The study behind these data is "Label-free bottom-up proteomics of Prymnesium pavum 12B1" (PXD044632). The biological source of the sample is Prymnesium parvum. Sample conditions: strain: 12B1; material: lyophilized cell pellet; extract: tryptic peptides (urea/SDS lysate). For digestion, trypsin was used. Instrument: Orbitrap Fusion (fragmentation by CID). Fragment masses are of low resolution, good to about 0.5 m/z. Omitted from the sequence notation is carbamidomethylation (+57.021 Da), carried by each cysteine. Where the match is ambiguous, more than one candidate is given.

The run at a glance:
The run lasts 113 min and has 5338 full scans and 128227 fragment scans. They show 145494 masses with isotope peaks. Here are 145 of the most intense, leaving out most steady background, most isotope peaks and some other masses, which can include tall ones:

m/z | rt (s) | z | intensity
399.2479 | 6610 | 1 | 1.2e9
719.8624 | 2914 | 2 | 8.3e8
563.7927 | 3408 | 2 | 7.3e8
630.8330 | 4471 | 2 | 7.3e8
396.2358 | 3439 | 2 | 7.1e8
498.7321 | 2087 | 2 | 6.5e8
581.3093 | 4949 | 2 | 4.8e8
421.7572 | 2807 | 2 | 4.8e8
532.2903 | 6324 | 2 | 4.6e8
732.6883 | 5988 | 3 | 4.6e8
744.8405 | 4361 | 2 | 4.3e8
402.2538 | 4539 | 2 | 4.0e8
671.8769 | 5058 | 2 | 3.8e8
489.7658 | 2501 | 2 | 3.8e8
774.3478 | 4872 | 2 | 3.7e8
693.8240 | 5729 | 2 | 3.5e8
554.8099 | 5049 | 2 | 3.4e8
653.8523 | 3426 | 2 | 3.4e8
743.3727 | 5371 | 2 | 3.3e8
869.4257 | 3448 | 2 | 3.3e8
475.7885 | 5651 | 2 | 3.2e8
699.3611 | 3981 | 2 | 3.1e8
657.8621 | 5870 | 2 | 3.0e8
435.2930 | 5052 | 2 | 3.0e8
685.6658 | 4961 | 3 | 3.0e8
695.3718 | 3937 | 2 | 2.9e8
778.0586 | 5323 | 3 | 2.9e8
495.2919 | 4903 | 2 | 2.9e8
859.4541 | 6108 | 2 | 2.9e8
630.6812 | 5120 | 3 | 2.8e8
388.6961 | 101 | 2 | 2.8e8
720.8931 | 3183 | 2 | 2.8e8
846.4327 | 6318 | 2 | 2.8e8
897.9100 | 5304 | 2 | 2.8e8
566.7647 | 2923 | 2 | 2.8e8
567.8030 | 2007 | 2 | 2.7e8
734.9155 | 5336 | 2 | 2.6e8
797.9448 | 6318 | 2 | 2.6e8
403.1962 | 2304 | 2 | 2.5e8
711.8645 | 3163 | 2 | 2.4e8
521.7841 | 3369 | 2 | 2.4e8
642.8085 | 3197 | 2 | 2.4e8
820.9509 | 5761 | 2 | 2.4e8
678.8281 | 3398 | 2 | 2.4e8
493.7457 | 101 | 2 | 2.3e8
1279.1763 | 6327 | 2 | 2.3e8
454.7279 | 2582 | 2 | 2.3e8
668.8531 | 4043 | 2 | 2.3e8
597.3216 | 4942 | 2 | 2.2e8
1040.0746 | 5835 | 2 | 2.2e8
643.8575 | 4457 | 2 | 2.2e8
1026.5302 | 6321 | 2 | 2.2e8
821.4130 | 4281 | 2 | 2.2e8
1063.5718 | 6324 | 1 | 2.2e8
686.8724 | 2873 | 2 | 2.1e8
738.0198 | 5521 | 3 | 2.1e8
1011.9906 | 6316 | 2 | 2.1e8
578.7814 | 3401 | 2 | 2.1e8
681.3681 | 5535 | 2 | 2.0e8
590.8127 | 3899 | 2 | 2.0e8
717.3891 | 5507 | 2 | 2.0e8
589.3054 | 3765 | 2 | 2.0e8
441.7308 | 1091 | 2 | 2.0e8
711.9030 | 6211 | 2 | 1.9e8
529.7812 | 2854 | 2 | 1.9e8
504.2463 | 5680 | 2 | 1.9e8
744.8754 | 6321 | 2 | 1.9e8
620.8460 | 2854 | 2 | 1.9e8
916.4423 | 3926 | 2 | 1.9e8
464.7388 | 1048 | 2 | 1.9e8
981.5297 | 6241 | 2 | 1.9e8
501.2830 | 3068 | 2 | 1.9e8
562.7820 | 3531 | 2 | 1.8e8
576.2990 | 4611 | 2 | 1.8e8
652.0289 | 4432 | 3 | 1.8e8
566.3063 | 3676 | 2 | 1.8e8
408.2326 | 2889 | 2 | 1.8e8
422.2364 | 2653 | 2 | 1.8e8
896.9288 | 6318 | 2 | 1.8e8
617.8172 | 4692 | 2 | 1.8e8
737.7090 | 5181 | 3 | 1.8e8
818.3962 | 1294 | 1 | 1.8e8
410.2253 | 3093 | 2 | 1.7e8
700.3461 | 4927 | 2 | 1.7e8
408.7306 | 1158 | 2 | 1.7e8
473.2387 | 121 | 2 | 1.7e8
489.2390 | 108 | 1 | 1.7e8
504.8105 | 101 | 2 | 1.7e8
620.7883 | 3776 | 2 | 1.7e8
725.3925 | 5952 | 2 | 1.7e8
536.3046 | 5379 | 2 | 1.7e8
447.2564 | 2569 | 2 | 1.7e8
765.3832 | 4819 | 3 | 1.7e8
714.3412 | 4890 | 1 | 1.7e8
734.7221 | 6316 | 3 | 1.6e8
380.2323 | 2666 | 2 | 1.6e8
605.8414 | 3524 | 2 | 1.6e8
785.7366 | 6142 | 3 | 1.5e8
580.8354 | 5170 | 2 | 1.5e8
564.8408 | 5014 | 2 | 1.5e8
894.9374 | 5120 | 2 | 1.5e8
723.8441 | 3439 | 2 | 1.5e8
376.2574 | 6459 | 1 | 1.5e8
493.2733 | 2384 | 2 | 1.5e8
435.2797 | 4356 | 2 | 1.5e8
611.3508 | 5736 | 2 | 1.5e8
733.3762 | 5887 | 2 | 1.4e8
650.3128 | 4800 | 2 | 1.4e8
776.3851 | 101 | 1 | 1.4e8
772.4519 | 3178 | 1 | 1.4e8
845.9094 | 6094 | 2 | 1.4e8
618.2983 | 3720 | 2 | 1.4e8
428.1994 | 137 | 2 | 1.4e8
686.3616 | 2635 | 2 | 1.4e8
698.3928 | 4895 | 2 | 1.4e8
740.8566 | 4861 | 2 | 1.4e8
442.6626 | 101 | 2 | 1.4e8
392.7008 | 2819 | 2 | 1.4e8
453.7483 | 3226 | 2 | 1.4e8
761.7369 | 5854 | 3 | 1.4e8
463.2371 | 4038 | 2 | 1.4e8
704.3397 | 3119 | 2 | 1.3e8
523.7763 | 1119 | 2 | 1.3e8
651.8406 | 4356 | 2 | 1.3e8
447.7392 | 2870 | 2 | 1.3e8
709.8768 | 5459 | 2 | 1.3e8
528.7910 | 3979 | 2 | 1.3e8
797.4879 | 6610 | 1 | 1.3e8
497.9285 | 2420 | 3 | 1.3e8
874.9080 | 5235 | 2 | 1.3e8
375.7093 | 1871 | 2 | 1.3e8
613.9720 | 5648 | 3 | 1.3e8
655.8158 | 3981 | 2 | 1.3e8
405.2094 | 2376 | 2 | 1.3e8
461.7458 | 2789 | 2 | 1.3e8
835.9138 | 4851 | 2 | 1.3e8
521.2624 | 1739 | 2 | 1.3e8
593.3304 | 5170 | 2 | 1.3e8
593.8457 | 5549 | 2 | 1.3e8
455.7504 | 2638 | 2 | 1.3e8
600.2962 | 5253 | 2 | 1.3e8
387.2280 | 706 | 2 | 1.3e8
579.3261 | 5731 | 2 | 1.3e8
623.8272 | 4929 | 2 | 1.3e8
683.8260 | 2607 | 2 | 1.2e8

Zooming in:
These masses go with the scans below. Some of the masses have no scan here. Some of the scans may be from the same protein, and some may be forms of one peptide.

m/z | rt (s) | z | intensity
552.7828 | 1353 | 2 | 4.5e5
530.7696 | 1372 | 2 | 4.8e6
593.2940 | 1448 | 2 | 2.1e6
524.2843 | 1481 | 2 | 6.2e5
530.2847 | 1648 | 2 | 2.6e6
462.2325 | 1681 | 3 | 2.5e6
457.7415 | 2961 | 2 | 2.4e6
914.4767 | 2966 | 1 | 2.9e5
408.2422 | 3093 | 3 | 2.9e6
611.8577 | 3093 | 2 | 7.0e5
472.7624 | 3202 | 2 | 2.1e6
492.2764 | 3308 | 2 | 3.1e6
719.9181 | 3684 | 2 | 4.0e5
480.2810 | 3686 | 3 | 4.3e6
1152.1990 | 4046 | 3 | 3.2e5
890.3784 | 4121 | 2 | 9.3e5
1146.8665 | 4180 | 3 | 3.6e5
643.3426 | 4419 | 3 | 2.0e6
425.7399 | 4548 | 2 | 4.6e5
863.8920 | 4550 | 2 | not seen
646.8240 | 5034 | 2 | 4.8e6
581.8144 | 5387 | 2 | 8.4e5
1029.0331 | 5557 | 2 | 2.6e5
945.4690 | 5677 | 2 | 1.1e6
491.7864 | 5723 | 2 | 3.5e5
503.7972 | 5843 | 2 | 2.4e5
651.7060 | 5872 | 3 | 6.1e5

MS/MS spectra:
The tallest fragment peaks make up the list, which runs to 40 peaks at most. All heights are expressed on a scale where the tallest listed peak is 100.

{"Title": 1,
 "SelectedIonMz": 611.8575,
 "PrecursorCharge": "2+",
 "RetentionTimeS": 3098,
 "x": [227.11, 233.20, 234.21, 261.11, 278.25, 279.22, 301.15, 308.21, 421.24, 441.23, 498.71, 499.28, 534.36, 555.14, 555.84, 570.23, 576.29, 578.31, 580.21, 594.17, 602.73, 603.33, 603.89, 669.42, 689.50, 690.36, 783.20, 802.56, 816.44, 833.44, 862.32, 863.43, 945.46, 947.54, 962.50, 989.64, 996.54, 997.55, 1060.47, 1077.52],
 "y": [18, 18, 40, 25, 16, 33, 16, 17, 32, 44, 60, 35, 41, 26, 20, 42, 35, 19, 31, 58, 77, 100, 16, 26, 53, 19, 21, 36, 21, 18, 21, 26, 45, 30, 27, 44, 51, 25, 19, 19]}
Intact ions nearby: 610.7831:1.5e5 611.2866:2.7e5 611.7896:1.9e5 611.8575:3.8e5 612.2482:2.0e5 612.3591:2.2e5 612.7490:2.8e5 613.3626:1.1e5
Fragment annotation: 234.21 -> y2 +SK, 576.29 -> y5 +LND, 689.50 -> y6 +I, 802.56 -> y7 +I, 996.54 -> y9 +GH, 498.71 -> y9^2, 227.11 -> b2 +II, 421.24 -> b4 +GH, 534.36 -> b5 +I, 989.64 -> b9, 602.73 -> p-18^2, 690.36 -> y6 13C, 997.55 -> y9 13C
Best match: IIGHIILNDSK, 99%
From: Phosphofructokinase domain-containing protein (AB1Y20_001010, A0AB34K6H5)

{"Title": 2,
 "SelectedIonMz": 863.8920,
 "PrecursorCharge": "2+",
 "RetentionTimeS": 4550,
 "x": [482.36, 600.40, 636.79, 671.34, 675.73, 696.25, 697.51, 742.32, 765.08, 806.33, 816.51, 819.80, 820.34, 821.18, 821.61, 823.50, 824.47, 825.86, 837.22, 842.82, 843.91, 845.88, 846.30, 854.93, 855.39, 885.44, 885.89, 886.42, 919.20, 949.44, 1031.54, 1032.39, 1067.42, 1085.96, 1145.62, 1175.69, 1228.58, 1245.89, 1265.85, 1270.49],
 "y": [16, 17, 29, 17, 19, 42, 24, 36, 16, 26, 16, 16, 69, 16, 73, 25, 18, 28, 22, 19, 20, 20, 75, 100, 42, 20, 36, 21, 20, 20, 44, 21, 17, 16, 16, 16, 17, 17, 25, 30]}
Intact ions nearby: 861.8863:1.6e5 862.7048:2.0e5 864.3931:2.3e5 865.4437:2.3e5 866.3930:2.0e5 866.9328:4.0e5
Fragment annotation: 1031.54 -> y9, 806.33 -> y15^2, 482.36 -> b5, 1175.69 -> b12, 1228.58 -> y11-17, 696.25 -> b7 or y6, 854.93 -> p-18^2, 1032.39 -> y9 13C
Best match: DATGHTIYGDSGVFMR, 90%
From: Phosphofructokinase domain-containing protein (AB1Y20_001010, A0AB34K6H5)

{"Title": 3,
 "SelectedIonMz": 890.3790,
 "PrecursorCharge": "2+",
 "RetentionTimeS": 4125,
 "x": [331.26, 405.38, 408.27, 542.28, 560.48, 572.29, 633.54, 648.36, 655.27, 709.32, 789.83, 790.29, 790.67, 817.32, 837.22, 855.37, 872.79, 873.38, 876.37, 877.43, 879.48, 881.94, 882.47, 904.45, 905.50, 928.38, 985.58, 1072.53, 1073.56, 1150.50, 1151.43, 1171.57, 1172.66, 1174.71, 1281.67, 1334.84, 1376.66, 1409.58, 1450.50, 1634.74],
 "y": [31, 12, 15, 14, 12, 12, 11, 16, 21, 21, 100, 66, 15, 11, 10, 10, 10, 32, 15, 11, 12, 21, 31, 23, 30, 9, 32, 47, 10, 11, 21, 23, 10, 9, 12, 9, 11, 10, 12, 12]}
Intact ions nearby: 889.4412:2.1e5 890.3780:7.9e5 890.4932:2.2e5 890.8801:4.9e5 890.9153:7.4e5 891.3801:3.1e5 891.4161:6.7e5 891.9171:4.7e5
Fragment annotation: 331.26 -> y3 +ALK, 817.32 -> y7, 904.45 -> y8 +S, 1150.50 -> y10 +DM, 876.37 -> b8, 542.28 -> y5-17, 1634.74 -> y14-17
Best match: GANEEEDMSEEDIALK, 90%
From: 26S proteasome non-ATPase regulatory subunit 2 homolog (AB1Y20_005134, A0AB34J3F8)

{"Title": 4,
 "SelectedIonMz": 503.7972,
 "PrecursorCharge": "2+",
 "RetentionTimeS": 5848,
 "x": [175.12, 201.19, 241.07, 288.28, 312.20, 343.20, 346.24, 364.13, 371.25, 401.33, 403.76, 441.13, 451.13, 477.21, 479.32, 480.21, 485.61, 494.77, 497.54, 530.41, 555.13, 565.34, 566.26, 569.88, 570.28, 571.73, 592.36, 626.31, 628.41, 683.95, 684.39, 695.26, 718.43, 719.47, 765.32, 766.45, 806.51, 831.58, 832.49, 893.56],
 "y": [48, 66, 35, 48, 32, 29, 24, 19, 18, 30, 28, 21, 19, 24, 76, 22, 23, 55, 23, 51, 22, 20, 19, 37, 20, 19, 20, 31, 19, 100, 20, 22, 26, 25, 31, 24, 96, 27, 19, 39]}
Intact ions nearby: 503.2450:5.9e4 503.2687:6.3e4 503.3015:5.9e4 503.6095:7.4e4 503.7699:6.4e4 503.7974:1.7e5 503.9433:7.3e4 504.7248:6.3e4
Fragment annotation: 175.12 -> y1 +R, 288.28 -> y2 +L, 401.33 -> y3 +L, 530.41 -> y4 +E, 806.51 -> y6 +YL, 403.76 -> y6^2, 893.56 -> y7 +S, 201.19 -> b2 +IS, 364.13 -> b3 +Y, 477.21 -> b4 +L, 719.47 -> b6 +EL, 346.24 -> b3-18, 494.77 -> p-18^2
Best match: ISYLELLR, 99%
From: Glycosyl hydrolase family 13 catalytic domain-containing protein (AB1Y20_010425, A0AB34IS48)

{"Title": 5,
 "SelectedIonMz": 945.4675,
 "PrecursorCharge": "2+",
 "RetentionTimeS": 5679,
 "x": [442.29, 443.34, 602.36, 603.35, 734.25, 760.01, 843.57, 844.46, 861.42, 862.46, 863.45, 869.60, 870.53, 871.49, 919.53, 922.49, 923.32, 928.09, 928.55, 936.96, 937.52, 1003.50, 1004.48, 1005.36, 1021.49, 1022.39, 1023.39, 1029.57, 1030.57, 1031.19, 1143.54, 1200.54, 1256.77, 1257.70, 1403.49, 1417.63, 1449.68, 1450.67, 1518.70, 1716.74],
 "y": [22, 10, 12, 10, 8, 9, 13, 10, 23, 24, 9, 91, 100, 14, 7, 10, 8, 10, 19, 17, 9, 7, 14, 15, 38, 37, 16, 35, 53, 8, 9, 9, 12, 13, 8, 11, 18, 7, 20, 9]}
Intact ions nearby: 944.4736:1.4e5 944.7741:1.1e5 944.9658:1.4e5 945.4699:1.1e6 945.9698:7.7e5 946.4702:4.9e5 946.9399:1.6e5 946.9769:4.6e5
Fragment annotation: 602.36 -> y5, 869.60 -> y8 +PGL, 1029.57 -> y9 +C, 1256.77 -> y12 +GGL, 861.42 -> b9, 1021.49 -> b10 +C, 1003.50 -> b10-18
Best match: AAMVTCGGLCPGLNSIIR, 60%
From: Phosphofructokinase domain-containing protein (AB1Y20_001010, A0AB34K6H5), if the peptide is right

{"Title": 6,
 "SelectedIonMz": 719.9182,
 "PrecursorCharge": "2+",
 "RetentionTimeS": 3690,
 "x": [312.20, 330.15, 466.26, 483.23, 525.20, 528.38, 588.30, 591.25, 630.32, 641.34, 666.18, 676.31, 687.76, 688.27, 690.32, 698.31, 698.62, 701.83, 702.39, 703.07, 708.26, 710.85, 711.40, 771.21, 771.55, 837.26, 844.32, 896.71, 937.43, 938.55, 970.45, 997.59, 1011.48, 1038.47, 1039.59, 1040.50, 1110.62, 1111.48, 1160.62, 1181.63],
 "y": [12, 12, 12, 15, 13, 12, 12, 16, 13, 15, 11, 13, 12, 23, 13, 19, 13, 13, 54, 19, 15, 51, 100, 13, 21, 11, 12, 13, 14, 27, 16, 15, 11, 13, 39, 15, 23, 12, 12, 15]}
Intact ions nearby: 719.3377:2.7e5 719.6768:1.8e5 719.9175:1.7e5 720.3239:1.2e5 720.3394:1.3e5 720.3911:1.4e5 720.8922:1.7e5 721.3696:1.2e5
Fragment annotation: 528.38 -> y5, 641.34 -> y6 +L, 698.31 -> y7 +G, 1011.48 -> y10 +DVV, 1110.62 -> y11 +V, 1181.63 -> y12 +A, 591.25 -> y12^2, 1039.59 -> b12, 525.20 -> b6-18, 710.85 -> p-18^2, 1040.50 -> b12 13C, 1111.48 -> y11 13C
Best match: VGTAVDVVGLAGRPK, 99%
From: 26S proteasome non-ATPase regulatory subunit 2 homolog (AB1Y20_005134, A0AB34J3F8)

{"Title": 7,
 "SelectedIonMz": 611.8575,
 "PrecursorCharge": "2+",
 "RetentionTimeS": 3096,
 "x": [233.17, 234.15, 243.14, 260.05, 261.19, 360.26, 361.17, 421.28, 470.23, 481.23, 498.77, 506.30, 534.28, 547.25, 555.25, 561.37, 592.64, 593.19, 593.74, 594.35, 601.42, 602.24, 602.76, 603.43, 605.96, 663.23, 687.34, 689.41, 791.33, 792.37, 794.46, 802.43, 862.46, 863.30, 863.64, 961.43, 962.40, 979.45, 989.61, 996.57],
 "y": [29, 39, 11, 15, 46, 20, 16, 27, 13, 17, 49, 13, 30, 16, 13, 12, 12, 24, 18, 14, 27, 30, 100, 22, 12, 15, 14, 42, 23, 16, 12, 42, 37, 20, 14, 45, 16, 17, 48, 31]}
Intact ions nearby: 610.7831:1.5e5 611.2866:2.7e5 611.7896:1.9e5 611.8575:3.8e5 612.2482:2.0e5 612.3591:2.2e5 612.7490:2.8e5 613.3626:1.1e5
The same precursor as scan 1 and at about the same time. The peaks in common include scan 1's b4, b5, b9, y2, y6, y7, y9 and y9^2.
Fragment annotation: 234.15 -> y2 +SK, 689.41 -> y6, 802.43 -> y7 +I, 470.23 -> y8^2 +H, 996.57 -> y9 +G, 498.77 -> y9^2, 555.25 -> y10^2 +I, 421.28 -> b4, 534.28 -> b5 +I, 989.61 -> b9, 602.76 -> p-18^2
Best match: IIGHIILNDSK, 99%
From: Phosphofructokinase domain-containing protein (AB1Y20_001010, A0AB34K6H5)

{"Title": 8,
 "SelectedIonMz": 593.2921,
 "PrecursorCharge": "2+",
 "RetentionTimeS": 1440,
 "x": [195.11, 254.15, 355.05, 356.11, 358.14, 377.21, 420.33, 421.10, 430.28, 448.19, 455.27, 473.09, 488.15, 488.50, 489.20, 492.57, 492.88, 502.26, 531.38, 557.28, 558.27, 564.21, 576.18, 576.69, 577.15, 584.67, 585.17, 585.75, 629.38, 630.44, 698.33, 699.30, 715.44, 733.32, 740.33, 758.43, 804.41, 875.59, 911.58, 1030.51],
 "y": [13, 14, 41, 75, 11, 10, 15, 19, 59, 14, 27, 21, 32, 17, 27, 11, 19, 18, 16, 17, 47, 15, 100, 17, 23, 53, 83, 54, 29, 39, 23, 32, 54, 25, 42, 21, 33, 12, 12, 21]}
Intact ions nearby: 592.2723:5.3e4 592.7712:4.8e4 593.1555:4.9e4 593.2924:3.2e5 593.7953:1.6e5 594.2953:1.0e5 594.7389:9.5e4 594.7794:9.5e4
Fragment annotation: 488.15 -> y4, 254.15 -> b2 +RP, 698.33 -> b6, 355.05 -> a3, 584.67 -> p-18^2, 585.17 -> p-17^2
Best match: RPEAEDELAR, 40%; or PAAAAAAESAAER, 5%
The fragments do not clearly separate these candidates.
From: 26S proteasome non-ATPase regulatory subunit 2 homolog (AB1Y20_005134, A0AB34J3F8), if the peptide is right

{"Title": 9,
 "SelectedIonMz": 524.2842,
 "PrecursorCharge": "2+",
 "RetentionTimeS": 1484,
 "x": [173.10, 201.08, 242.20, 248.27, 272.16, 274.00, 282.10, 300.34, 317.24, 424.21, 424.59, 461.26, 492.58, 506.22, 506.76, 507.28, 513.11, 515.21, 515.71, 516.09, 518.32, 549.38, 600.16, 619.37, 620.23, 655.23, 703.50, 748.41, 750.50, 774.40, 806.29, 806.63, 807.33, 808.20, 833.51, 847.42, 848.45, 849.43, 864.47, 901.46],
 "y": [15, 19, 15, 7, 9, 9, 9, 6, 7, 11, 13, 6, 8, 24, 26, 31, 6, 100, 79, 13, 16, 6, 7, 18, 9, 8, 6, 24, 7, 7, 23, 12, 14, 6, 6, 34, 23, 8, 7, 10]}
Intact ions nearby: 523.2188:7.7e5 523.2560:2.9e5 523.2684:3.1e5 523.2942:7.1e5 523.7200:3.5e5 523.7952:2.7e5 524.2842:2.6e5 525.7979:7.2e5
Fragment annotation: 317.24 -> y3 +AVK, 518.32 -> y5 +SN, 619.37 -> y6 +T, 748.41 -> y7 +E, 847.42 -> y8 +V, 424.59 -> y8^2, 201.08 -> b2 +VT, 901.46 -> b9, 282.10 -> b3-18, 173.10 -> a2, 272.16 -> a3, 774.40 -> a8, 515.21 -> p-18^2, 620.23 -> y6 13C, 848.45 -> y8 13C
Best match: VTVETSNAVK, 95%
From: Myosin motor domain-containing protein (AB1Y20_005884, A0AB34J321)

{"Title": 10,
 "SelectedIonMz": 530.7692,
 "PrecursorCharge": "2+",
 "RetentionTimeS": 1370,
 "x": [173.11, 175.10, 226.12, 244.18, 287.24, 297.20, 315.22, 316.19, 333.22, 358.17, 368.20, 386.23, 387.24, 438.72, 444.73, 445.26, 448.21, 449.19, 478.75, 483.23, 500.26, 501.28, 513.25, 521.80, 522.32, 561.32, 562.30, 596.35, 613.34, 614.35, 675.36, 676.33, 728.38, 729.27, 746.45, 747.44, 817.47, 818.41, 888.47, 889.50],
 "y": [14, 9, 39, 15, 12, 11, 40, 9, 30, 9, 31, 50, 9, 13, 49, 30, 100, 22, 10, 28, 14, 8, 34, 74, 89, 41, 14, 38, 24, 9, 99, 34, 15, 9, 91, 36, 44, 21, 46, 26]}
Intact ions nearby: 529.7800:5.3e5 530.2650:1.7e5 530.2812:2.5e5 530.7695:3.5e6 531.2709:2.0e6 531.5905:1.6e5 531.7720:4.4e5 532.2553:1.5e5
Fragment annotation: 175.10 -> y1 +R, 333.22 -> y3 +SA, 448.21 -> y4 +D, 561.32 -> y5 +I, 675.36 -> y6 +N, 746.45 -> y7 +A, 817.47 -> y8 +A, 888.47 -> y9 +A, 444.73 -> y9^2, 173.11 -> b2 +AT, 244.18 -> b3 +A, 315.22 -> b4 +A, 386.23 -> b5 +A, 500.26 -> b6 +N, 613.34 -> b7 +I, 728.38 -> b8 +D, 226.12 -> b3-18, 297.20 -> b4-18, 368.20 -> b5-18, 483.23 -> b6-17, 596.35 -> b7-17, 287.24 -> a4, 521.80 -> p-18^2, 387.24 -> b5 13C, 449.19 -> y4 13C, 562.30 -> y5 13C, 614.35 -> b7 13C, 676.33 -> y6 13C, 729.27 -> b8 13C, 747.44 -> y7 13C, 818.41 -> y8 13C, 889.50 -> y9 13C
Best match: ATAAANIDSAR, 99%
From: 26S proteasome non-ATPase regulatory subunit 2 homolog (AB1Y20_005134, A0AB34J3F8)

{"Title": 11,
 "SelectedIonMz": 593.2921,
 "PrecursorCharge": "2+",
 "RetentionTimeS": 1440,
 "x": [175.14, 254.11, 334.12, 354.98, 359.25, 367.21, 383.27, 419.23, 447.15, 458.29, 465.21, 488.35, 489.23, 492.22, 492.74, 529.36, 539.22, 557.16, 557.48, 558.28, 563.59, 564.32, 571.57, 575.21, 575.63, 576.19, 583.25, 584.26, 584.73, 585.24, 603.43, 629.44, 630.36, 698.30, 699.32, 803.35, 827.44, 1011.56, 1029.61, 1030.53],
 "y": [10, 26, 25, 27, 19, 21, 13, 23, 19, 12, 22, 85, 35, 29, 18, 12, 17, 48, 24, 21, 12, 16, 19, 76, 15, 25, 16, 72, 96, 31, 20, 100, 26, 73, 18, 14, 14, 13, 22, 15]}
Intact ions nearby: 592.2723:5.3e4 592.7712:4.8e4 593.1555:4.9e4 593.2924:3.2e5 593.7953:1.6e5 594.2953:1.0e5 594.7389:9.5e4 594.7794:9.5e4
Fragment annotation: 175.14 -> y1 +R, 359.25 -> y3 +LA, 488.35 -> y4 +E, 603.43 -> y5 +D, 803.35 -> y7 +AE, 1029.61 -> y9 +PE, 254.11 -> b2 +RP, 383.27 -> b3 +E, 583.25 -> b5 +AE, 698.30 -> b6 +D, 827.44 -> b7 +E, 1011.56 -> b9 +LA, 584.73 -> p-18^2, 489.23 -> y4 13C, 699.32 -> b6 13C, 1030.53 -> y9 13C
Best match: RPEAEDELAR, 99%
From: 26S proteasome non-ATPase regulatory subunit 2 homolog (AB1Y20_005134, A0AB34J3F8)

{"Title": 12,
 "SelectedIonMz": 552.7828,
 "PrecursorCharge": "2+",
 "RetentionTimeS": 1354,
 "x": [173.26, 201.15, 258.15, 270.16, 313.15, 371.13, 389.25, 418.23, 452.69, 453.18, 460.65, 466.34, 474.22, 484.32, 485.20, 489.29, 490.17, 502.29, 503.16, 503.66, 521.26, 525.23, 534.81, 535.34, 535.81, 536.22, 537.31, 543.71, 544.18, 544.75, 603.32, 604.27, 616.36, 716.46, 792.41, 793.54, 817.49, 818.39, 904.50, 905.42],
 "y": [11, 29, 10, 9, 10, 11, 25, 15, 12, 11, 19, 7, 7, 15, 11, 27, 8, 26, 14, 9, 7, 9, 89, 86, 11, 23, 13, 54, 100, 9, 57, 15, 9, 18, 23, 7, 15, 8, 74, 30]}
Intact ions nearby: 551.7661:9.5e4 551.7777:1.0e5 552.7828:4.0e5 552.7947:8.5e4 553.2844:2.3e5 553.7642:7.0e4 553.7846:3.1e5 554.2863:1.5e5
Fragment annotation: 418.23 -> y3 +NER, 489.29 -> y4 +A, 603.32 -> y5 +N, 716.46 -> y6 +L, 817.49 -> y7 +T, 904.50 -> y8 +S, 452.69 -> y8^2, 201.15 -> b2 +VT, 389.25 -> b4 +ST, 502.29 -> b5 +L, 616.36 -> b6 +N, 270.16 -> b3-18, 484.32 -> b5-18, 173.26 -> a2, 474.22 -> a5, 544.18 -> p-18^2, 490.17 -> y4 13C, 604.27 -> y5 13C, 818.39 -> y7 13C, 905.42 -> y8 13C
Best match: VTSTLNANER, 99%
From: Myosin motor domain-containing protein (AB1Y20_005884, A0AB34J321)

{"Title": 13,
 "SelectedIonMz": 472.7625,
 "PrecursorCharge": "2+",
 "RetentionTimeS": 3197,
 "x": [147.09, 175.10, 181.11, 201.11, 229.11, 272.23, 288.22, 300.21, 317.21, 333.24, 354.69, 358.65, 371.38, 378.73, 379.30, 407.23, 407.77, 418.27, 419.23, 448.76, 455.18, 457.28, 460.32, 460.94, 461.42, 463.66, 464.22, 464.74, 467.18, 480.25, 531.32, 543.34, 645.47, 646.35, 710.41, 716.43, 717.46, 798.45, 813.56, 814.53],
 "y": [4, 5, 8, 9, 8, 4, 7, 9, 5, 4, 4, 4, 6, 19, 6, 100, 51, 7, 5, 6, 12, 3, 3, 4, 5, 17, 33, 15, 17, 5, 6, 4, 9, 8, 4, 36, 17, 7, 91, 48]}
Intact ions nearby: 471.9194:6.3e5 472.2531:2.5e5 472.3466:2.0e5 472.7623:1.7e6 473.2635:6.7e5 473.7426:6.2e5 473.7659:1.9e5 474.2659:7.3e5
Fragment annotation: 147.09 -> y1 +K, 317.21 -> y3 +GI, 418.27 -> y4 +T, 531.32 -> y5 +L, 645.47 -> y6 +N, 716.43 -> y7 +A, 813.56 -> y8 +P, 407.23 -> y8^2, 229.11 -> b2 +MP, 798.45 -> b8, 201.11 -> a2, 272.23 -> a3, 300.21 -> b3 or y3-17, 464.22 -> p-18^2, 717.46 -> y7 13C, 814.53 -> y8 13C
Best match: MPANLTGIK, 99%
From: Phosphofructokinase domain-containing protein (AB1Y20_001010, A0AB34K6H5)

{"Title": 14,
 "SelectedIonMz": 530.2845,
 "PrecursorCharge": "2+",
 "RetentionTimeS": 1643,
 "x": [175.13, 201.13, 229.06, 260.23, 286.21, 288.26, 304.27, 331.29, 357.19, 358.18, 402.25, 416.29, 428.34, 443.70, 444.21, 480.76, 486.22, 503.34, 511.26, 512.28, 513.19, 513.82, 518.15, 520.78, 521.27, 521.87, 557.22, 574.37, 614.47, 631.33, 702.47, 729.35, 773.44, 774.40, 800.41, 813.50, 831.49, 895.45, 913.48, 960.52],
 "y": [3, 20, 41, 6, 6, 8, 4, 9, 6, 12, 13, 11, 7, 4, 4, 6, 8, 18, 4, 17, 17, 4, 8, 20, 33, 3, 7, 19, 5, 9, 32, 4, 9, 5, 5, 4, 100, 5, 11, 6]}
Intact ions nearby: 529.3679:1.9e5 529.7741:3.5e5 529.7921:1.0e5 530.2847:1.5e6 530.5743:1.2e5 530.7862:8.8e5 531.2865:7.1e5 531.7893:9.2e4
Fragment annotation: 260.23 -> y2 +IK, 331.29 -> y3 +A, 402.25 -> y4 +A, 503.34 -> y5 +T, 574.37 -> y6 +A, 702.47 -> y7 +Q, 831.49 -> y8 +E, 416.29 -> y8^2, 960.52 -> y9 +E, 480.76 -> y9^2, 229.06 -> b2 +VE, 358.18 -> b3 +E, 486.22 -> b4 +Q, 557.22 -> b5 +A, 729.35 -> b7 +TA, 800.41 -> b8 +A, 913.48 -> b9 +I, 813.50 -> y8-18, 895.45 -> b9-18, 201.13 -> a2, 521.27 -> p-18^2
Best match: VEEQATAAIK, 99%
From: Phosphofructokinase domain-containing protein (AB1Y20_001010, A0AB34K6H5)

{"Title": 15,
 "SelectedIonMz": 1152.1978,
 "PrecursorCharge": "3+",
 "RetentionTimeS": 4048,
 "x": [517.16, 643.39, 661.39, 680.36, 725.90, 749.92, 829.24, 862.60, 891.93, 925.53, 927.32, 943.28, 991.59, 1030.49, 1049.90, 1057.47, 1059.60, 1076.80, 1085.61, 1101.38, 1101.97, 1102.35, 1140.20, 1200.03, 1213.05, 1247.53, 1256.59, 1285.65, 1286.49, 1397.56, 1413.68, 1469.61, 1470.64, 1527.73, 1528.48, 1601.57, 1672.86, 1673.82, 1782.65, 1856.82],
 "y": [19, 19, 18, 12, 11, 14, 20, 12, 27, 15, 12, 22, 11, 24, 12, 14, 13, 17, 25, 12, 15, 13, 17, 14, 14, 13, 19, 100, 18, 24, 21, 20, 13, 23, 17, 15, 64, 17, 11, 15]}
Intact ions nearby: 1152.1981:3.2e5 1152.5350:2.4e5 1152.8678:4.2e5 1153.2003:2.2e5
Fragment annotation: 517.16 -> y5, 661.39 -> y7 +GS, 829.24 -> y9 +PA, 943.28 -> y11 +GG, 1030.49 -> y12 +S, 1101.38 -> y13 +A, 1285.65 -> y15 +P(+15.99)A, 1413.68 -> y17 +GA, 1527.73 -> y19 +GG, 1782.65 -> y22 +PSA, 891.93 -> y22^2, 927.32 -> y23^2 +A, 1200.03 -> y28^2, 862.60 -> b9, 1601.57 -> b16, 1672.86 -> b17 +A, 1856.82 -> b19 +PS, 1049.90 -> b23^2, 1085.61 -> b24^2 +A, 1213.05 -> b27^2 +P(+15.99)AA, 1256.59 -> b28^2 +S, 1397.56 -> b32^2, 1469.61 -> b34^2 +GS, 925.53 -> y11-18, 1247.53 -> b28-18^2, 643.39 -> y15^2 or y7-18, 1076.80 -> b24-18^2 or y37^3, 1286.49 -> y15 13C, 1673.82 -> b17 13C
Best match: LLGLAGEHAPPADEDDAPSAGGGAP(+15.99)AASGGPAGSPSDAK, 40%
From: 26S proteasome non-ATPase regulatory subunit 2 homolog (AB1Y20_005134, A0AB34J3F8), if the peptide is right

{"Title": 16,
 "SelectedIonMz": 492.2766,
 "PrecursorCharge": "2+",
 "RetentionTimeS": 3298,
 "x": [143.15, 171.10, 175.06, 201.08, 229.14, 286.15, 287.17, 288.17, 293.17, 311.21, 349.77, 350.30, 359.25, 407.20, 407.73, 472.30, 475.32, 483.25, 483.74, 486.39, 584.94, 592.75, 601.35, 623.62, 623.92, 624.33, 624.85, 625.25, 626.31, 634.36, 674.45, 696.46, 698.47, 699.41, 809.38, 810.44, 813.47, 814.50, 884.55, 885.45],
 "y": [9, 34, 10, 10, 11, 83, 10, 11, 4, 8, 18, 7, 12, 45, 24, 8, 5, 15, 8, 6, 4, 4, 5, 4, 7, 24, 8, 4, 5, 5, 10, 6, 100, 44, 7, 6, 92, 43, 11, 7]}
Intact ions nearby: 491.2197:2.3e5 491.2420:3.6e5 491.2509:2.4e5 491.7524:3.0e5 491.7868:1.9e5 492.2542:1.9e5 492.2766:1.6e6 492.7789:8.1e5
Fragment annotation: 175.06 -> y1 +R, 288.17 -> y2 +I, 359.25 -> y3 +A, 472.30 -> y4 +L, 601.35 -> y5 +E, 698.47 -> y6 +P, 349.77 -> y6^2, 813.47 -> y7 +D, 407.20 -> y7^2, 884.55 -> y8 +A, 171.10 -> b2 +VA, 286.15 -> b3 +D, 696.46 -> b7, 809.38 -> b8 +I, 143.15 -> a2, 483.25 -> p-18^2, 699.41 -> y6 13C, 814.50 -> y7 13C, 885.45 -> y8 13C
Best match: VADPELAIR, 99%
From: 26S proteasome non-ATPase regulatory subunit 2 homolog (AB1Y20_005134, A0AB34J3F8)

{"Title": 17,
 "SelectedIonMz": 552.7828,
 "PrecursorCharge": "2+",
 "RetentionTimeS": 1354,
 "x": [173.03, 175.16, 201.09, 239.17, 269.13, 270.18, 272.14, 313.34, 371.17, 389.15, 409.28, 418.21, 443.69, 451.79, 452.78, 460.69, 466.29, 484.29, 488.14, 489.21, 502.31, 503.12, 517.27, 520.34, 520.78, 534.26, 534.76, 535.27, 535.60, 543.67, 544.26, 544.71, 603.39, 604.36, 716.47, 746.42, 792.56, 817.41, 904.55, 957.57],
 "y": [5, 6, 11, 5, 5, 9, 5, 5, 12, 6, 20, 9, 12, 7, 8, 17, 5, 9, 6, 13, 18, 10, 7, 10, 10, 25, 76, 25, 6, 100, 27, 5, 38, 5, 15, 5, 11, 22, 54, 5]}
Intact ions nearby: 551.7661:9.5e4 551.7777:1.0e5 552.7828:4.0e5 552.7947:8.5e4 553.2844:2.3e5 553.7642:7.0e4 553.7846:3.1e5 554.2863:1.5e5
The same precursor as scan 12 and at about the same time. Recurring here: that scan's b5, y3, y4, y5, y6, y7, y8 and y8^2.
Fragment annotation: 175.16 -> y1 +R, 418.21 -> y3 +NE, 489.21 -> y4 +A, 603.39 -> y5 +N, 716.47 -> y6 +L, 817.41 -> y7 +T, 409.28 -> y7^2, 904.55 -> y8 +S, 452.78 -> y8^2, 201.09 -> b2 +VT, 389.15 -> b4 +ST, 502.31 -> b5 +L, 443.69 -> y8-18^2, 270.18 -> b3-18, 371.17 -> b4-18, 484.29 -> b5-18, 173.03 -> a2, 543.67 -> p-18^2, 604.36 -> y5 13C
Best match: VTSTLNANER, 99%
From: Myosin motor domain-containing protein (AB1Y20_005884, A0AB34J321)

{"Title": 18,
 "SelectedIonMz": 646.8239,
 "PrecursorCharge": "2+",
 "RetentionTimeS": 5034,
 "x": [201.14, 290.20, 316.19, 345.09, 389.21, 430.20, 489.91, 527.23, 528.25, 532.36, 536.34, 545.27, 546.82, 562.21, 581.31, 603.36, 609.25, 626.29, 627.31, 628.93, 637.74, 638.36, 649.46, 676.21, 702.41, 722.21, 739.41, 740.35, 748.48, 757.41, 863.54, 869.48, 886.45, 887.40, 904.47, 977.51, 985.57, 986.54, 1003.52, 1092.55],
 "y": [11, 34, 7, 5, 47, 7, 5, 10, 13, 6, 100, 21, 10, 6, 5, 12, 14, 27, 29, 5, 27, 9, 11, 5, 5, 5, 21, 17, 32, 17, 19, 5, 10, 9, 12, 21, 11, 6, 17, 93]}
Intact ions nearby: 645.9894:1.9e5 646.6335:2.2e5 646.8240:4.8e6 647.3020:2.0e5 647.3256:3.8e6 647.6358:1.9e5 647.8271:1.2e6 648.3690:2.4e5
Fragment annotation: 290.20 -> y2 +DR, 389.21 -> y3 +V, 536.34 -> y4 +F, 649.46 -> y5 +L, 748.48 -> y6 +V, 863.54 -> y7 +D, 977.51 -> y8 +N, 1092.55 -> y9 +D, 546.82 -> y9^2, 603.36 -> y10^2 +I, 201.14 -> b2 +SI, 316.19 -> b3 +D, 430.20 -> b4 +N, 545.27 -> b5 +D, 757.41 -> b7 +VL, 904.47 -> b8 +F, 1003.52 -> b9 +V, 527.23 -> b5-18, 528.25 -> b5-17, 626.29 -> b6-18, 627.31 -> b6-17, 739.41 -> b7-18, 886.45 -> b8-18, 985.57 -> b9-18, 637.74 -> p-18^2
Best match: SIDNDVLFVDR, 99%
From: Phosphofructokinase domain-containing protein (AB1Y20_001010, A0AB34K6H5)

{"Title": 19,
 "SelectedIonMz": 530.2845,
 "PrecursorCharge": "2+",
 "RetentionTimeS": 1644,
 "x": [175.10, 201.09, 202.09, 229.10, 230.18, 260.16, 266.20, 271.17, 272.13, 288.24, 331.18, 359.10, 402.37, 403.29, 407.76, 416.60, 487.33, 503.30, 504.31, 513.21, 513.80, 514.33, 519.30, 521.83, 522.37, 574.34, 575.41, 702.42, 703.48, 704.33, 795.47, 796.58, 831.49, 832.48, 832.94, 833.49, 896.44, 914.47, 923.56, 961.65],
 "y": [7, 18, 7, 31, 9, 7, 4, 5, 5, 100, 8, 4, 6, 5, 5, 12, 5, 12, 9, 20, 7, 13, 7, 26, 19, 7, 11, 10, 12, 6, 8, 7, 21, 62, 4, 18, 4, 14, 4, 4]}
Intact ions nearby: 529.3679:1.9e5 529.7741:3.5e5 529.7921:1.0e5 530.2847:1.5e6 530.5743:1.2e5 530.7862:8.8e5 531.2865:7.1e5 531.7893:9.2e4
Same precursor as scan 14 and at about the same time. The peaks in common include that scan's y2, y3, y4, y5, y6, y7, y8 and y8^2.
Fragment annotation: 260.16 -> y2 +IK, 331.18 -> y3 +A, 402.37 -> y4 +A, 503.30 -> y5 +T, 574.34 -> y6 +A, 702.42 -> y7 +Q, 831.49 -> y8 +E, 416.60 -> y8^2, 229.10 -> b2 +VE, 896.44 -> b9-17, 201.09 -> a2
Best match: VEEQATAAIK, 99%
From: Phosphofructokinase domain-containing protein (AB1Y20_001010, A0AB34K6H5)

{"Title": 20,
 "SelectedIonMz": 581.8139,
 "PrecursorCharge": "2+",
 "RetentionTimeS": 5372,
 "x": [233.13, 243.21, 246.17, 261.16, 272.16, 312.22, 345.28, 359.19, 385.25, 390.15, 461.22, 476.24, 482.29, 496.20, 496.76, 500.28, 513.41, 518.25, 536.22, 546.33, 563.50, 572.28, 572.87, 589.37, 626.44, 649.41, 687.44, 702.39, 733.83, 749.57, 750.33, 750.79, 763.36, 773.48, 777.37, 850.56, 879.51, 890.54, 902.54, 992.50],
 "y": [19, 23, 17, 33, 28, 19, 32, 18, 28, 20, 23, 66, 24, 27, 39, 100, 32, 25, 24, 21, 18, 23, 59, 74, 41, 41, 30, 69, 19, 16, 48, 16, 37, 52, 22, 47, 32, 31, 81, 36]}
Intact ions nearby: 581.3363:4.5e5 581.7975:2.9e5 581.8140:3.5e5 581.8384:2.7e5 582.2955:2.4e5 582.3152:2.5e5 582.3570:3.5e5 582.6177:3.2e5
Fragment annotation: 345.28 -> y3 +AVR, 476.24 -> y4 +M, 589.37 -> y5 +L, 702.39 -> y6 +L, 773.48 -> y7 +A, 902.54 -> y8 +E, 500.28 -> y9^2 +P, 261.16 -> b2 +YP, 390.15 -> b3 +E, 461.22 -> b4 +A, 687.44 -> b6 +LL, 243.21 -> b2-18, 233.13 -> a2, 546.33 -> a5, 572.87 -> p-18^2
Best match: YPEALLMAVR, 99%
From: 26S proteasome non-ATPase regulatory subunit 2 homolog (AB1Y20_005134, A0AB34J3F8)

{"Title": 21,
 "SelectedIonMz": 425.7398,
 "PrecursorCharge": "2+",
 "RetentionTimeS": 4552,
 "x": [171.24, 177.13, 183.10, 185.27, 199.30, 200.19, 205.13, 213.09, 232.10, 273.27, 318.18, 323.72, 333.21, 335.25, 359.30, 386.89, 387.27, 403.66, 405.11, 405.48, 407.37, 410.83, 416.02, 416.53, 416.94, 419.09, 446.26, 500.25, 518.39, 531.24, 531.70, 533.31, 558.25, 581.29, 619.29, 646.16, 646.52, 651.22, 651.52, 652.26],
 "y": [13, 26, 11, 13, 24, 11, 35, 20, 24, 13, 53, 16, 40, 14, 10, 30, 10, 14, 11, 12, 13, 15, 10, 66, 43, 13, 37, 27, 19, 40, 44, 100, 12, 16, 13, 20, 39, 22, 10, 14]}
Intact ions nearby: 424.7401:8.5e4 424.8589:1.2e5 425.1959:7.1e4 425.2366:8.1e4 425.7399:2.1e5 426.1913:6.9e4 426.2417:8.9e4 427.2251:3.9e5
Fragment annotation: 232.10 -> y2 +GR, 333.21 -> y3 +T, 446.26 -> y4 +L, 533.31 -> y5 +S, 646.52 -> y6 +L, 323.72 -> y6^2, 205.13 -> b2 +GF, 318.18 -> b3 +L, 518.39 -> b5 +SL, 619.29 -> b6 +T, 387.27 -> b4-18, 500.25 -> b5-18, 177.13 -> a2, 416.53 -> p-18^2
Best match: GFLSLTGR, 99%
From: Nucleoside phosphorylase domain-containing protein (AB1Y20_014158, A0AB34IDH5)

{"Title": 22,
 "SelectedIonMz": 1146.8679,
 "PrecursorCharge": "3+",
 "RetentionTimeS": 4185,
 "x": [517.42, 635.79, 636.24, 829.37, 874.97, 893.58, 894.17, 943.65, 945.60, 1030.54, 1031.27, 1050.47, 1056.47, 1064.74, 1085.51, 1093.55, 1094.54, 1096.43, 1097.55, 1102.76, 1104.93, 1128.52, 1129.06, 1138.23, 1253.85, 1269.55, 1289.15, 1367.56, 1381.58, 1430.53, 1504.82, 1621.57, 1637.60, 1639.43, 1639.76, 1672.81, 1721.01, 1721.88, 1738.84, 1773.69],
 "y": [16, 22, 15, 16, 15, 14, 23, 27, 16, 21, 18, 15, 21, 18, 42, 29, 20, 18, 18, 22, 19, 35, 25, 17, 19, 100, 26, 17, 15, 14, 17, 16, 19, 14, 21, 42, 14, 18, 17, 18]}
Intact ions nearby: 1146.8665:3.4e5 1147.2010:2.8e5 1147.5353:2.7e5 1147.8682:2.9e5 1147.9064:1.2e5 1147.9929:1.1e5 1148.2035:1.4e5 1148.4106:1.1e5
Fragment annotation: 517.42 -> y5, 829.37 -> y9, 943.65 -> y11 +GG, 1030.54 -> y12 +S, 1269.55 -> y15 +PAA, 1289.15 -> y30^2, 1056.47 -> b11, 1672.81 -> b17, 1050.47 -> b23^2, 1085.51 -> b24^2 +A, 874.97 -> y22-18^2, 636.24 -> b7-18
Best match: LLGLAGEHAPPADEDDAPSAGGGAPAASGGPAGSPSDAK, 60%
From: 26S proteasome non-ATPase regulatory subunit 2 homolog (AB1Y20_005134, A0AB34J3F8), if the peptide is right

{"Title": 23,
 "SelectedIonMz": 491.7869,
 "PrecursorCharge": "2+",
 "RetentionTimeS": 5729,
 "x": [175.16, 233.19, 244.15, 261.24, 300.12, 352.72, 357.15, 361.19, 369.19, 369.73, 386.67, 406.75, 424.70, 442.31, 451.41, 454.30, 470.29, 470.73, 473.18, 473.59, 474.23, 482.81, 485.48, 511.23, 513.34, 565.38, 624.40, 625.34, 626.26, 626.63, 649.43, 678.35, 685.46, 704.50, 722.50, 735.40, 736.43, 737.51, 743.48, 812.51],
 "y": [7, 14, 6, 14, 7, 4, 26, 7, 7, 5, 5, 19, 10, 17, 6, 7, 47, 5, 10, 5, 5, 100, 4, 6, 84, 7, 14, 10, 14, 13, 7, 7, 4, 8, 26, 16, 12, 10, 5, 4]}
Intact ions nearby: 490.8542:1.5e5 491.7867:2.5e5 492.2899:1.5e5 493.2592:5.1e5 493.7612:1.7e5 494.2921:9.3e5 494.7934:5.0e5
Fragment annotation: 175.16 -> y1 +R, 361.19 -> y3 +VS, 722.50 -> y6 +TFL, 261.24 -> b2 +LF, 233.19 -> a2, 482.81 -> p-18^2
Best match: LFTFLVSR, 60%
From: Myosin motor domain-containing protein (AB1Y20_005884, A0AB34J321), if the peptide is right

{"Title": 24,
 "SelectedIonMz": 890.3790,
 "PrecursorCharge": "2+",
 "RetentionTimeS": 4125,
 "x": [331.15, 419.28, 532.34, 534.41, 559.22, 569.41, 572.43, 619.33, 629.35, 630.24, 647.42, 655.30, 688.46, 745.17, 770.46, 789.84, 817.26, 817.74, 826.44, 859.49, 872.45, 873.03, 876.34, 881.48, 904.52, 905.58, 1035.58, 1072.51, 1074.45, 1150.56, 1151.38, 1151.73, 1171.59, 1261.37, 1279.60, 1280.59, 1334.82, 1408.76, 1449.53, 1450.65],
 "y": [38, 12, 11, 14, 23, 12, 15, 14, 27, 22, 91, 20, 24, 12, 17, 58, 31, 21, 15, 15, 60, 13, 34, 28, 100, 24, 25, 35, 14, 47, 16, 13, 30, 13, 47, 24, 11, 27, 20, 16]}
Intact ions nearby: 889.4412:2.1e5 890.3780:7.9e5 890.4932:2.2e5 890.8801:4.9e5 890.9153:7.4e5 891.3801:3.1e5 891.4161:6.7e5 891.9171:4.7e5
The same precursor as scan 3 and at about the same time. The peaks in common include scan 3's b8, y3, y8 and y10.
Fragment annotation: 331.15 -> y3 +ALK, 688.46 -> y6 +EDI, 904.52 -> y8 +SE, 1035.58 -> y9 +M, 1150.56 -> y10 +D, 1279.60 -> y11 +E, 1408.76 -> y12 +E, 826.44 -> y14^2 +NE, 630.24 -> b6, 745.17 -> b7 +D, 876.34 -> b8 +M, 1449.53 -> b13, 1074.45 -> b10-18, 881.48 -> p-18^2, 905.58 -> y8 13C, 1151.38 -> y10 13C, 1280.59 -> y11 13C, 1450.65 -> b13 13C
Best match: GANEEEDMSEEDIALK, 99%
From: 26S proteasome non-ATPase regulatory subunit 2 homolog (AB1Y20_005134, A0AB34J3F8)

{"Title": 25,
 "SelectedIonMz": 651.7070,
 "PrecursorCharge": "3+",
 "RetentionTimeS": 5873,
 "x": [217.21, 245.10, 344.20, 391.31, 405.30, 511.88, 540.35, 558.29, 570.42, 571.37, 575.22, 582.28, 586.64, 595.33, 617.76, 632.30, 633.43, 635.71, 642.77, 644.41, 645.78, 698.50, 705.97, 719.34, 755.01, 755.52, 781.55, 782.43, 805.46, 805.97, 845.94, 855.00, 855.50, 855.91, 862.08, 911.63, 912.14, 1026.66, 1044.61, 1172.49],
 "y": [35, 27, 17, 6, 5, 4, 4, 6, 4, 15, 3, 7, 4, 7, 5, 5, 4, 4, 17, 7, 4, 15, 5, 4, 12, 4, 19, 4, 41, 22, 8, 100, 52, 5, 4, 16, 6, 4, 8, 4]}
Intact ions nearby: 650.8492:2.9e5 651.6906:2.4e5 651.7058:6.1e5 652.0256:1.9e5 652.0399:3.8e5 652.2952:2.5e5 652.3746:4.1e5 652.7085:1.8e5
Fragment annotation: 571.37 -> y5, 781.55 -> y7 +PL, 391.31 -> y7^2, 511.88 -> y9^2 +LK, 698.50 -> y12^2 +DEE, 755.01 -> y13^2 +L, 805.46 -> y14^2 +T, 855.00 -> y15^2 +V, 911.63 -> y16^2 +L, 245.10 -> b2 +ML, 344.20 -> b3 +V, 558.29 -> b5 +TL, 1044.61 -> b9, 1172.49 -> b10 +K, 540.35 -> b5-18, 217.21 -> a2, 645.78 -> p-18^3, 782.43 -> y7 13C
Best match: MLVTLDEELKPLPVTVR, 99%
From: 26S proteasome non-ATPase regulatory subunit 2 homolog (AB1Y20_005134, A0AB34J3F8)

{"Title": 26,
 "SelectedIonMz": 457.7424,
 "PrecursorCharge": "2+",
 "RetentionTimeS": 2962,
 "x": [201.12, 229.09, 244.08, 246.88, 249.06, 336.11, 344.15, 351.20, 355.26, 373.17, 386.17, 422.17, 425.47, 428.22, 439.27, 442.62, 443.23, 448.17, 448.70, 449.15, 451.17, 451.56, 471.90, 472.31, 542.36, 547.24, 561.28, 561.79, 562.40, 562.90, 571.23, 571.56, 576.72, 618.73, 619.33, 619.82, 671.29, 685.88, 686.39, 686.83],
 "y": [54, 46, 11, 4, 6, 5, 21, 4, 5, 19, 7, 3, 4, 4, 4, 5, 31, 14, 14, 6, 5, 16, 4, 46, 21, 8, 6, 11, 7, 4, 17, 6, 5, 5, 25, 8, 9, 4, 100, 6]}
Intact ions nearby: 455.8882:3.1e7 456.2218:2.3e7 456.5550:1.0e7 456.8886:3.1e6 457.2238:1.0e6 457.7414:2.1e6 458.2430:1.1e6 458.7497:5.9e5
Fragment annotation: 244.08 -> y2 +PK, 373.17 -> y3 +E, 472.31 -> y4 +V, 571.23 -> y5 +V, 686.39 -> y6 +D, 229.09 -> b2 +DL, 344.15 -> b3 +D, 443.23 -> b4 +V, 542.36 -> b5 +V, 671.29 -> b6 +E, 355.26 -> y3-18, 201.12 -> a2, 448.70 -> p-18^2
Best match: DLDVVEPK, 99%
From: 26S proteasome non-ATPase regulatory subunit 2 homolog (AB1Y20_005134, A0AB34J3F8)

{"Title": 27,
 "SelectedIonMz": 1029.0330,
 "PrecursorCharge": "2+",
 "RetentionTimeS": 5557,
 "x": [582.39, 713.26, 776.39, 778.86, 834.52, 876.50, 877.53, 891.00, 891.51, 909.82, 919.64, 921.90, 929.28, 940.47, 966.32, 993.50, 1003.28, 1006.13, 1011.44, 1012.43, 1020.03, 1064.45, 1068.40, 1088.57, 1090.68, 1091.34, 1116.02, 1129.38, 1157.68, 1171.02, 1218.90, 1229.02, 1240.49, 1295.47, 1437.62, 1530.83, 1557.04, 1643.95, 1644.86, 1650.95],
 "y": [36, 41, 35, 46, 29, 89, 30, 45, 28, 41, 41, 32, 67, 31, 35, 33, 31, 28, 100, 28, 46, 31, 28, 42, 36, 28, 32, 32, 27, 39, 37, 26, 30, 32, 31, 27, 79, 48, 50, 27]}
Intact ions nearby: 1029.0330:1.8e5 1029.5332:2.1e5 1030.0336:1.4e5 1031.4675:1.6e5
Fragment annotation: 876.50 -> y8, 1090.68 -> y10 +TI, 1218.90 -> y11 +Q, 1557.04 -> y14 +PQL, 1643.95 -> y15 +S, 929.28 -> y18^2 +GGV, 891.51 -> y17-18^2, 1020.03 -> p-18^2, 877.53 -> y8 13C, 1644.86 -> y15 13C
Best match: SIGGVSPQLQTIQAQAEAMK, 90%
From: Ferrochelatase (AB1Y20_009707, A0AB34K4Z1)

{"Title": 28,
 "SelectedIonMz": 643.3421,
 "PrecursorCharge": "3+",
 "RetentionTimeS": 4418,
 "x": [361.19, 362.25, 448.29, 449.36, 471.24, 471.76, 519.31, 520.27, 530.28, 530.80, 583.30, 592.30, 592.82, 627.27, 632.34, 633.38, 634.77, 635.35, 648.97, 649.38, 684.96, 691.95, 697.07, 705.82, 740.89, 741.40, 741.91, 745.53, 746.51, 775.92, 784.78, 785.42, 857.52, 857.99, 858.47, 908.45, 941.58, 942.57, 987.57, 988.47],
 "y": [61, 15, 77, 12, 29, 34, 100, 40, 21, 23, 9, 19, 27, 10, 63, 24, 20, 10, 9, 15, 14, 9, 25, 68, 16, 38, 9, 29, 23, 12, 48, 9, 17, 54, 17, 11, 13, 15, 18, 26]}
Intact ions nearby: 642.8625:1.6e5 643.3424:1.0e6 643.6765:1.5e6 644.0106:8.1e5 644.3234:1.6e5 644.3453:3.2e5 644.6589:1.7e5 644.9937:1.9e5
Fragment annotation: 361.19 -> y3 +GER, 448.29 -> y4 +S, 519.31 -> y5 +A, 632.34 -> y6 +L, 745.53 -> y7 +L, 941.58 -> y9 +PV, 471.76 -> y9^2, 857.52 -> y16^2, 785.42 -> b7, 987.57 -> b9 +TT, 592.30 -> b11^2 +PV, 648.97 -> b12^2 +L, 705.82 -> b13^2 +L, 741.40 -> b14^2 +A, 784.78 -> b15^2 +S, 530.28 -> b5-17, 362.25 -> y3 13C, 449.36 -> y4 13C, 520.27 -> y5 13C, 633.38 -> y6 13C
Best match: ITGFQTHTTPVLLASGER, 99%
From: 26S proteasome non-ATPase regulatory subunit 2 homolog (AB1Y20_005134, A0AB34J3F8)

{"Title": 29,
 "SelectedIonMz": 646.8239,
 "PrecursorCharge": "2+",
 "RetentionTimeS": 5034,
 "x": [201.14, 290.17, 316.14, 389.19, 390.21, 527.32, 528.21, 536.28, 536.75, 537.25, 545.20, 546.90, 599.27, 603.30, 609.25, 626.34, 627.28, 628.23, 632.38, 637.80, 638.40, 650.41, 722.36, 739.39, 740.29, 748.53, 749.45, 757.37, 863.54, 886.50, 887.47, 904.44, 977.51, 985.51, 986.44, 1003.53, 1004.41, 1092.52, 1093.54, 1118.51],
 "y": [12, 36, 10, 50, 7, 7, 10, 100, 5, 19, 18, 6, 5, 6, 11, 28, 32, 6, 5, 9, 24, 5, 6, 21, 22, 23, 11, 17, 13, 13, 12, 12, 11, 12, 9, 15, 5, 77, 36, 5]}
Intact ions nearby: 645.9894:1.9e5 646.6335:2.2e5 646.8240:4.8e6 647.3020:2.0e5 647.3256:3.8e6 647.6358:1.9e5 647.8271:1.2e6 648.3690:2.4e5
The same precursor as scan 18 and at about the same time. The peaks in common include that scan's y3, y4, y6, y7, y8, y9, y9^2 and y10^2.
Fragment annotation: 290.17 -> y2 +DR, 389.19 -> y3 +V, 536.28 -> y4 +F, 748.53 -> y6 +VL, 863.54 -> y7 +D, 977.51 -> y8 +N, 1092.52 -> y9 +D, 546.90 -> y9^2, 603.30 -> y10^2 +I, 201.14 -> b2 +SI, 316.14 -> b3 +D, 545.20 -> b5 +ND, 757.37 -> b7 +VL, 904.44 -> b8 +F, 1003.53 -> b9 +V, 1118.51 -> b10 +D, 632.38 -> y5-17, 527.32 -> b5-18, 528.21 -> b5-17, 626.34 -> b6-18, 627.28 -> b6-17, 739.39 -> b7-18, 740.29 -> b7-17, 886.50 -> b8-18, 985.51 -> b9-18, 637.80 -> p-18^2, 390.21 -> y3 13C, 628.23 -> b6-17 13C, 749.45 -> y6 13C, 1004.41 -> b9 13C, 1093.54 -> y9 13C
Best match: SIDNDVLFVDR, 99%
From: Phosphofructokinase domain-containing protein (AB1Y20_001010, A0AB34K6H5)

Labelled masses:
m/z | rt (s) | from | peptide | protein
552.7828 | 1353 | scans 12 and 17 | VTSTLNANER | Myosin motor domain-containing protein (A0AB34J321)
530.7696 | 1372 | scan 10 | ATAAANIDSAR | 26S proteasome non-ATPase regulatory subunit 2 homolog (A0AB34J3F8)
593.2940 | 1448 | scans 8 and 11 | RPEAEDELAR | 26S proteasome non-ATPase regulatory subunit 2 homolog (A0AB34J3F8)
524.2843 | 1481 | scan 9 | VTVETSNAVK | Myosin motor domain-containing protein (A0AB34J321)
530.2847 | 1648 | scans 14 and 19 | VEEQATAAIK | Phosphofructokinase domain-containing protein (A0AB34K6H5)
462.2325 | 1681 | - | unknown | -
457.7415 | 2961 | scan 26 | DLDVVEPK | 26S proteasome non-ATPase regulatory subunit 2 homolog (A0AB34J3F8)
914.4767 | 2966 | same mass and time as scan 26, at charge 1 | DLDVVEPK | 26S proteasome non-ATPase regulatory subunit 2 homolog (A0AB34J3F8)
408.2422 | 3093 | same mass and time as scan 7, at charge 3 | IIGHIILNDSK | Phosphofructokinase domain-containing protein (A0AB34K6H5)
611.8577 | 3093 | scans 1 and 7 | IIGHIILNDSK | Phosphofructokinase domain-containing protein (A0AB34K6H5)
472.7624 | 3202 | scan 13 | MPANLTGIK | Phosphofructokinase domain-containing protein (A0AB34K6H5)
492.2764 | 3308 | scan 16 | VADPELAIR | 26S proteasome non-ATPase regulatory subunit 2 homolog (A0AB34J3F8)
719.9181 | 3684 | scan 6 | VGTAVDVVGLAGRPK | 26S proteasome non-ATPase regulatory subunit 2 homolog (A0AB34J3F8)
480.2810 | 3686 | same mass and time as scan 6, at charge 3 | VGTAVDVVGLAGRPK | 26S proteasome non-ATPase regulatory subunit 2 homolog (A0AB34J3F8)
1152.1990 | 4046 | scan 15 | LLGLAGEHAPPADEDDAPSAGGGAP(+15.99)AASGGPAGSPSDAK (only a guess) | 26S proteasome non-ATPase regulatory subunit 2 homolog (A0AB34J3F8), if the peptide is right
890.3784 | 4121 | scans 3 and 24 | GANEEEDMSEEDIALK | 26S proteasome non-ATPase regulatory subunit 2 homolog (A0AB34J3F8)
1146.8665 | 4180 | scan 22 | LLGLAGEHAPPADEDDAPSAGGGAPAASGGPAGSPSDAK (uncertain) | 26S proteasome non-ATPase regulatory subunit 2 homolog (A0AB34J3F8), if the peptide is right
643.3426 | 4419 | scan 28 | ITGFQTHTTPVLLASGER | 26S proteasome non-ATPase regulatory subunit 2 homolog (A0AB34J3F8)
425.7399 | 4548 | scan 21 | GFLSLTGR | Nucleoside phosphorylase domain-containing protein (A0AB34IDH5)
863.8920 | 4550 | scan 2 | DATGHTIYGDSGVFMR | Phosphofructokinase domain-containing protein (A0AB34K6H5)
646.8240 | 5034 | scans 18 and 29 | SIDNDVLFVDR | Phosphofructokinase domain-containing protein (A0AB34K6H5)
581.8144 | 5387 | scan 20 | YPEALLMAVR | 26S proteasome non-ATPase regulatory subunit 2 homolog (A0AB34J3F8)
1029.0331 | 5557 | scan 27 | SIGGVSPQLQTIQAQAEAMK | Ferrochelatase (A0AB34K4Z1)
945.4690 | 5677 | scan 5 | AAMVTCGGLCPGLNSIIR (uncertain) | Phosphofructokinase domain-containing protein (A0AB34K6H5), if the peptide is right
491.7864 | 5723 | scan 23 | LFTFLVSR (uncertain) | Myosin motor domain-containing protein (A0AB34J321), if the peptide is right
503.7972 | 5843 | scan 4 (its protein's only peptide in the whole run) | ISYLELLR | Glycosyl hydrolase family 13 catalytic domain-containing protein (A0AB34IS48) (rests on one peptide)
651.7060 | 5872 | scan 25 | MLVTLDEELKPLPVTVR | 26S proteasome non-ATPase regulatory subunit 2 homolog (A0AB34J3F8)

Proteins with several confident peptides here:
- Scans 1, 2, 7, 13, 14, 18, 19 and 29: 5 peptides of Phosphofructokinase domain-containing protein (AB1Y20_001010, A0AB34K6H5). These scans cover residues 115-124, 190-200, 357-367, 469-484 and 578-586 of its 590 residues. Scan 5 may belong here too.
- Scans 3, 6, 10, 11, 16, 20, 24, 25, 26 and 28: 9 peptides of 26S proteasome non-ATPase regulatory subunit 2 homolog (AB1Y20_005134, A0AB34J3F8). These scans cover residues 22-37, 47-55, 258-267, 300-309, 326-333, 347-357, 831-862 and 864-881 of its 930 residues. Scans 8, 15 and 22 may belong here too.
- Scans 9, 12 and 17: 2 peptides of Myosin motor domain-containing protein (AB1Y20_005884, A0AB34J321). These scans cover residues 38-47 and 248-257 of its 1549 residues. Scan 23 may belong here too.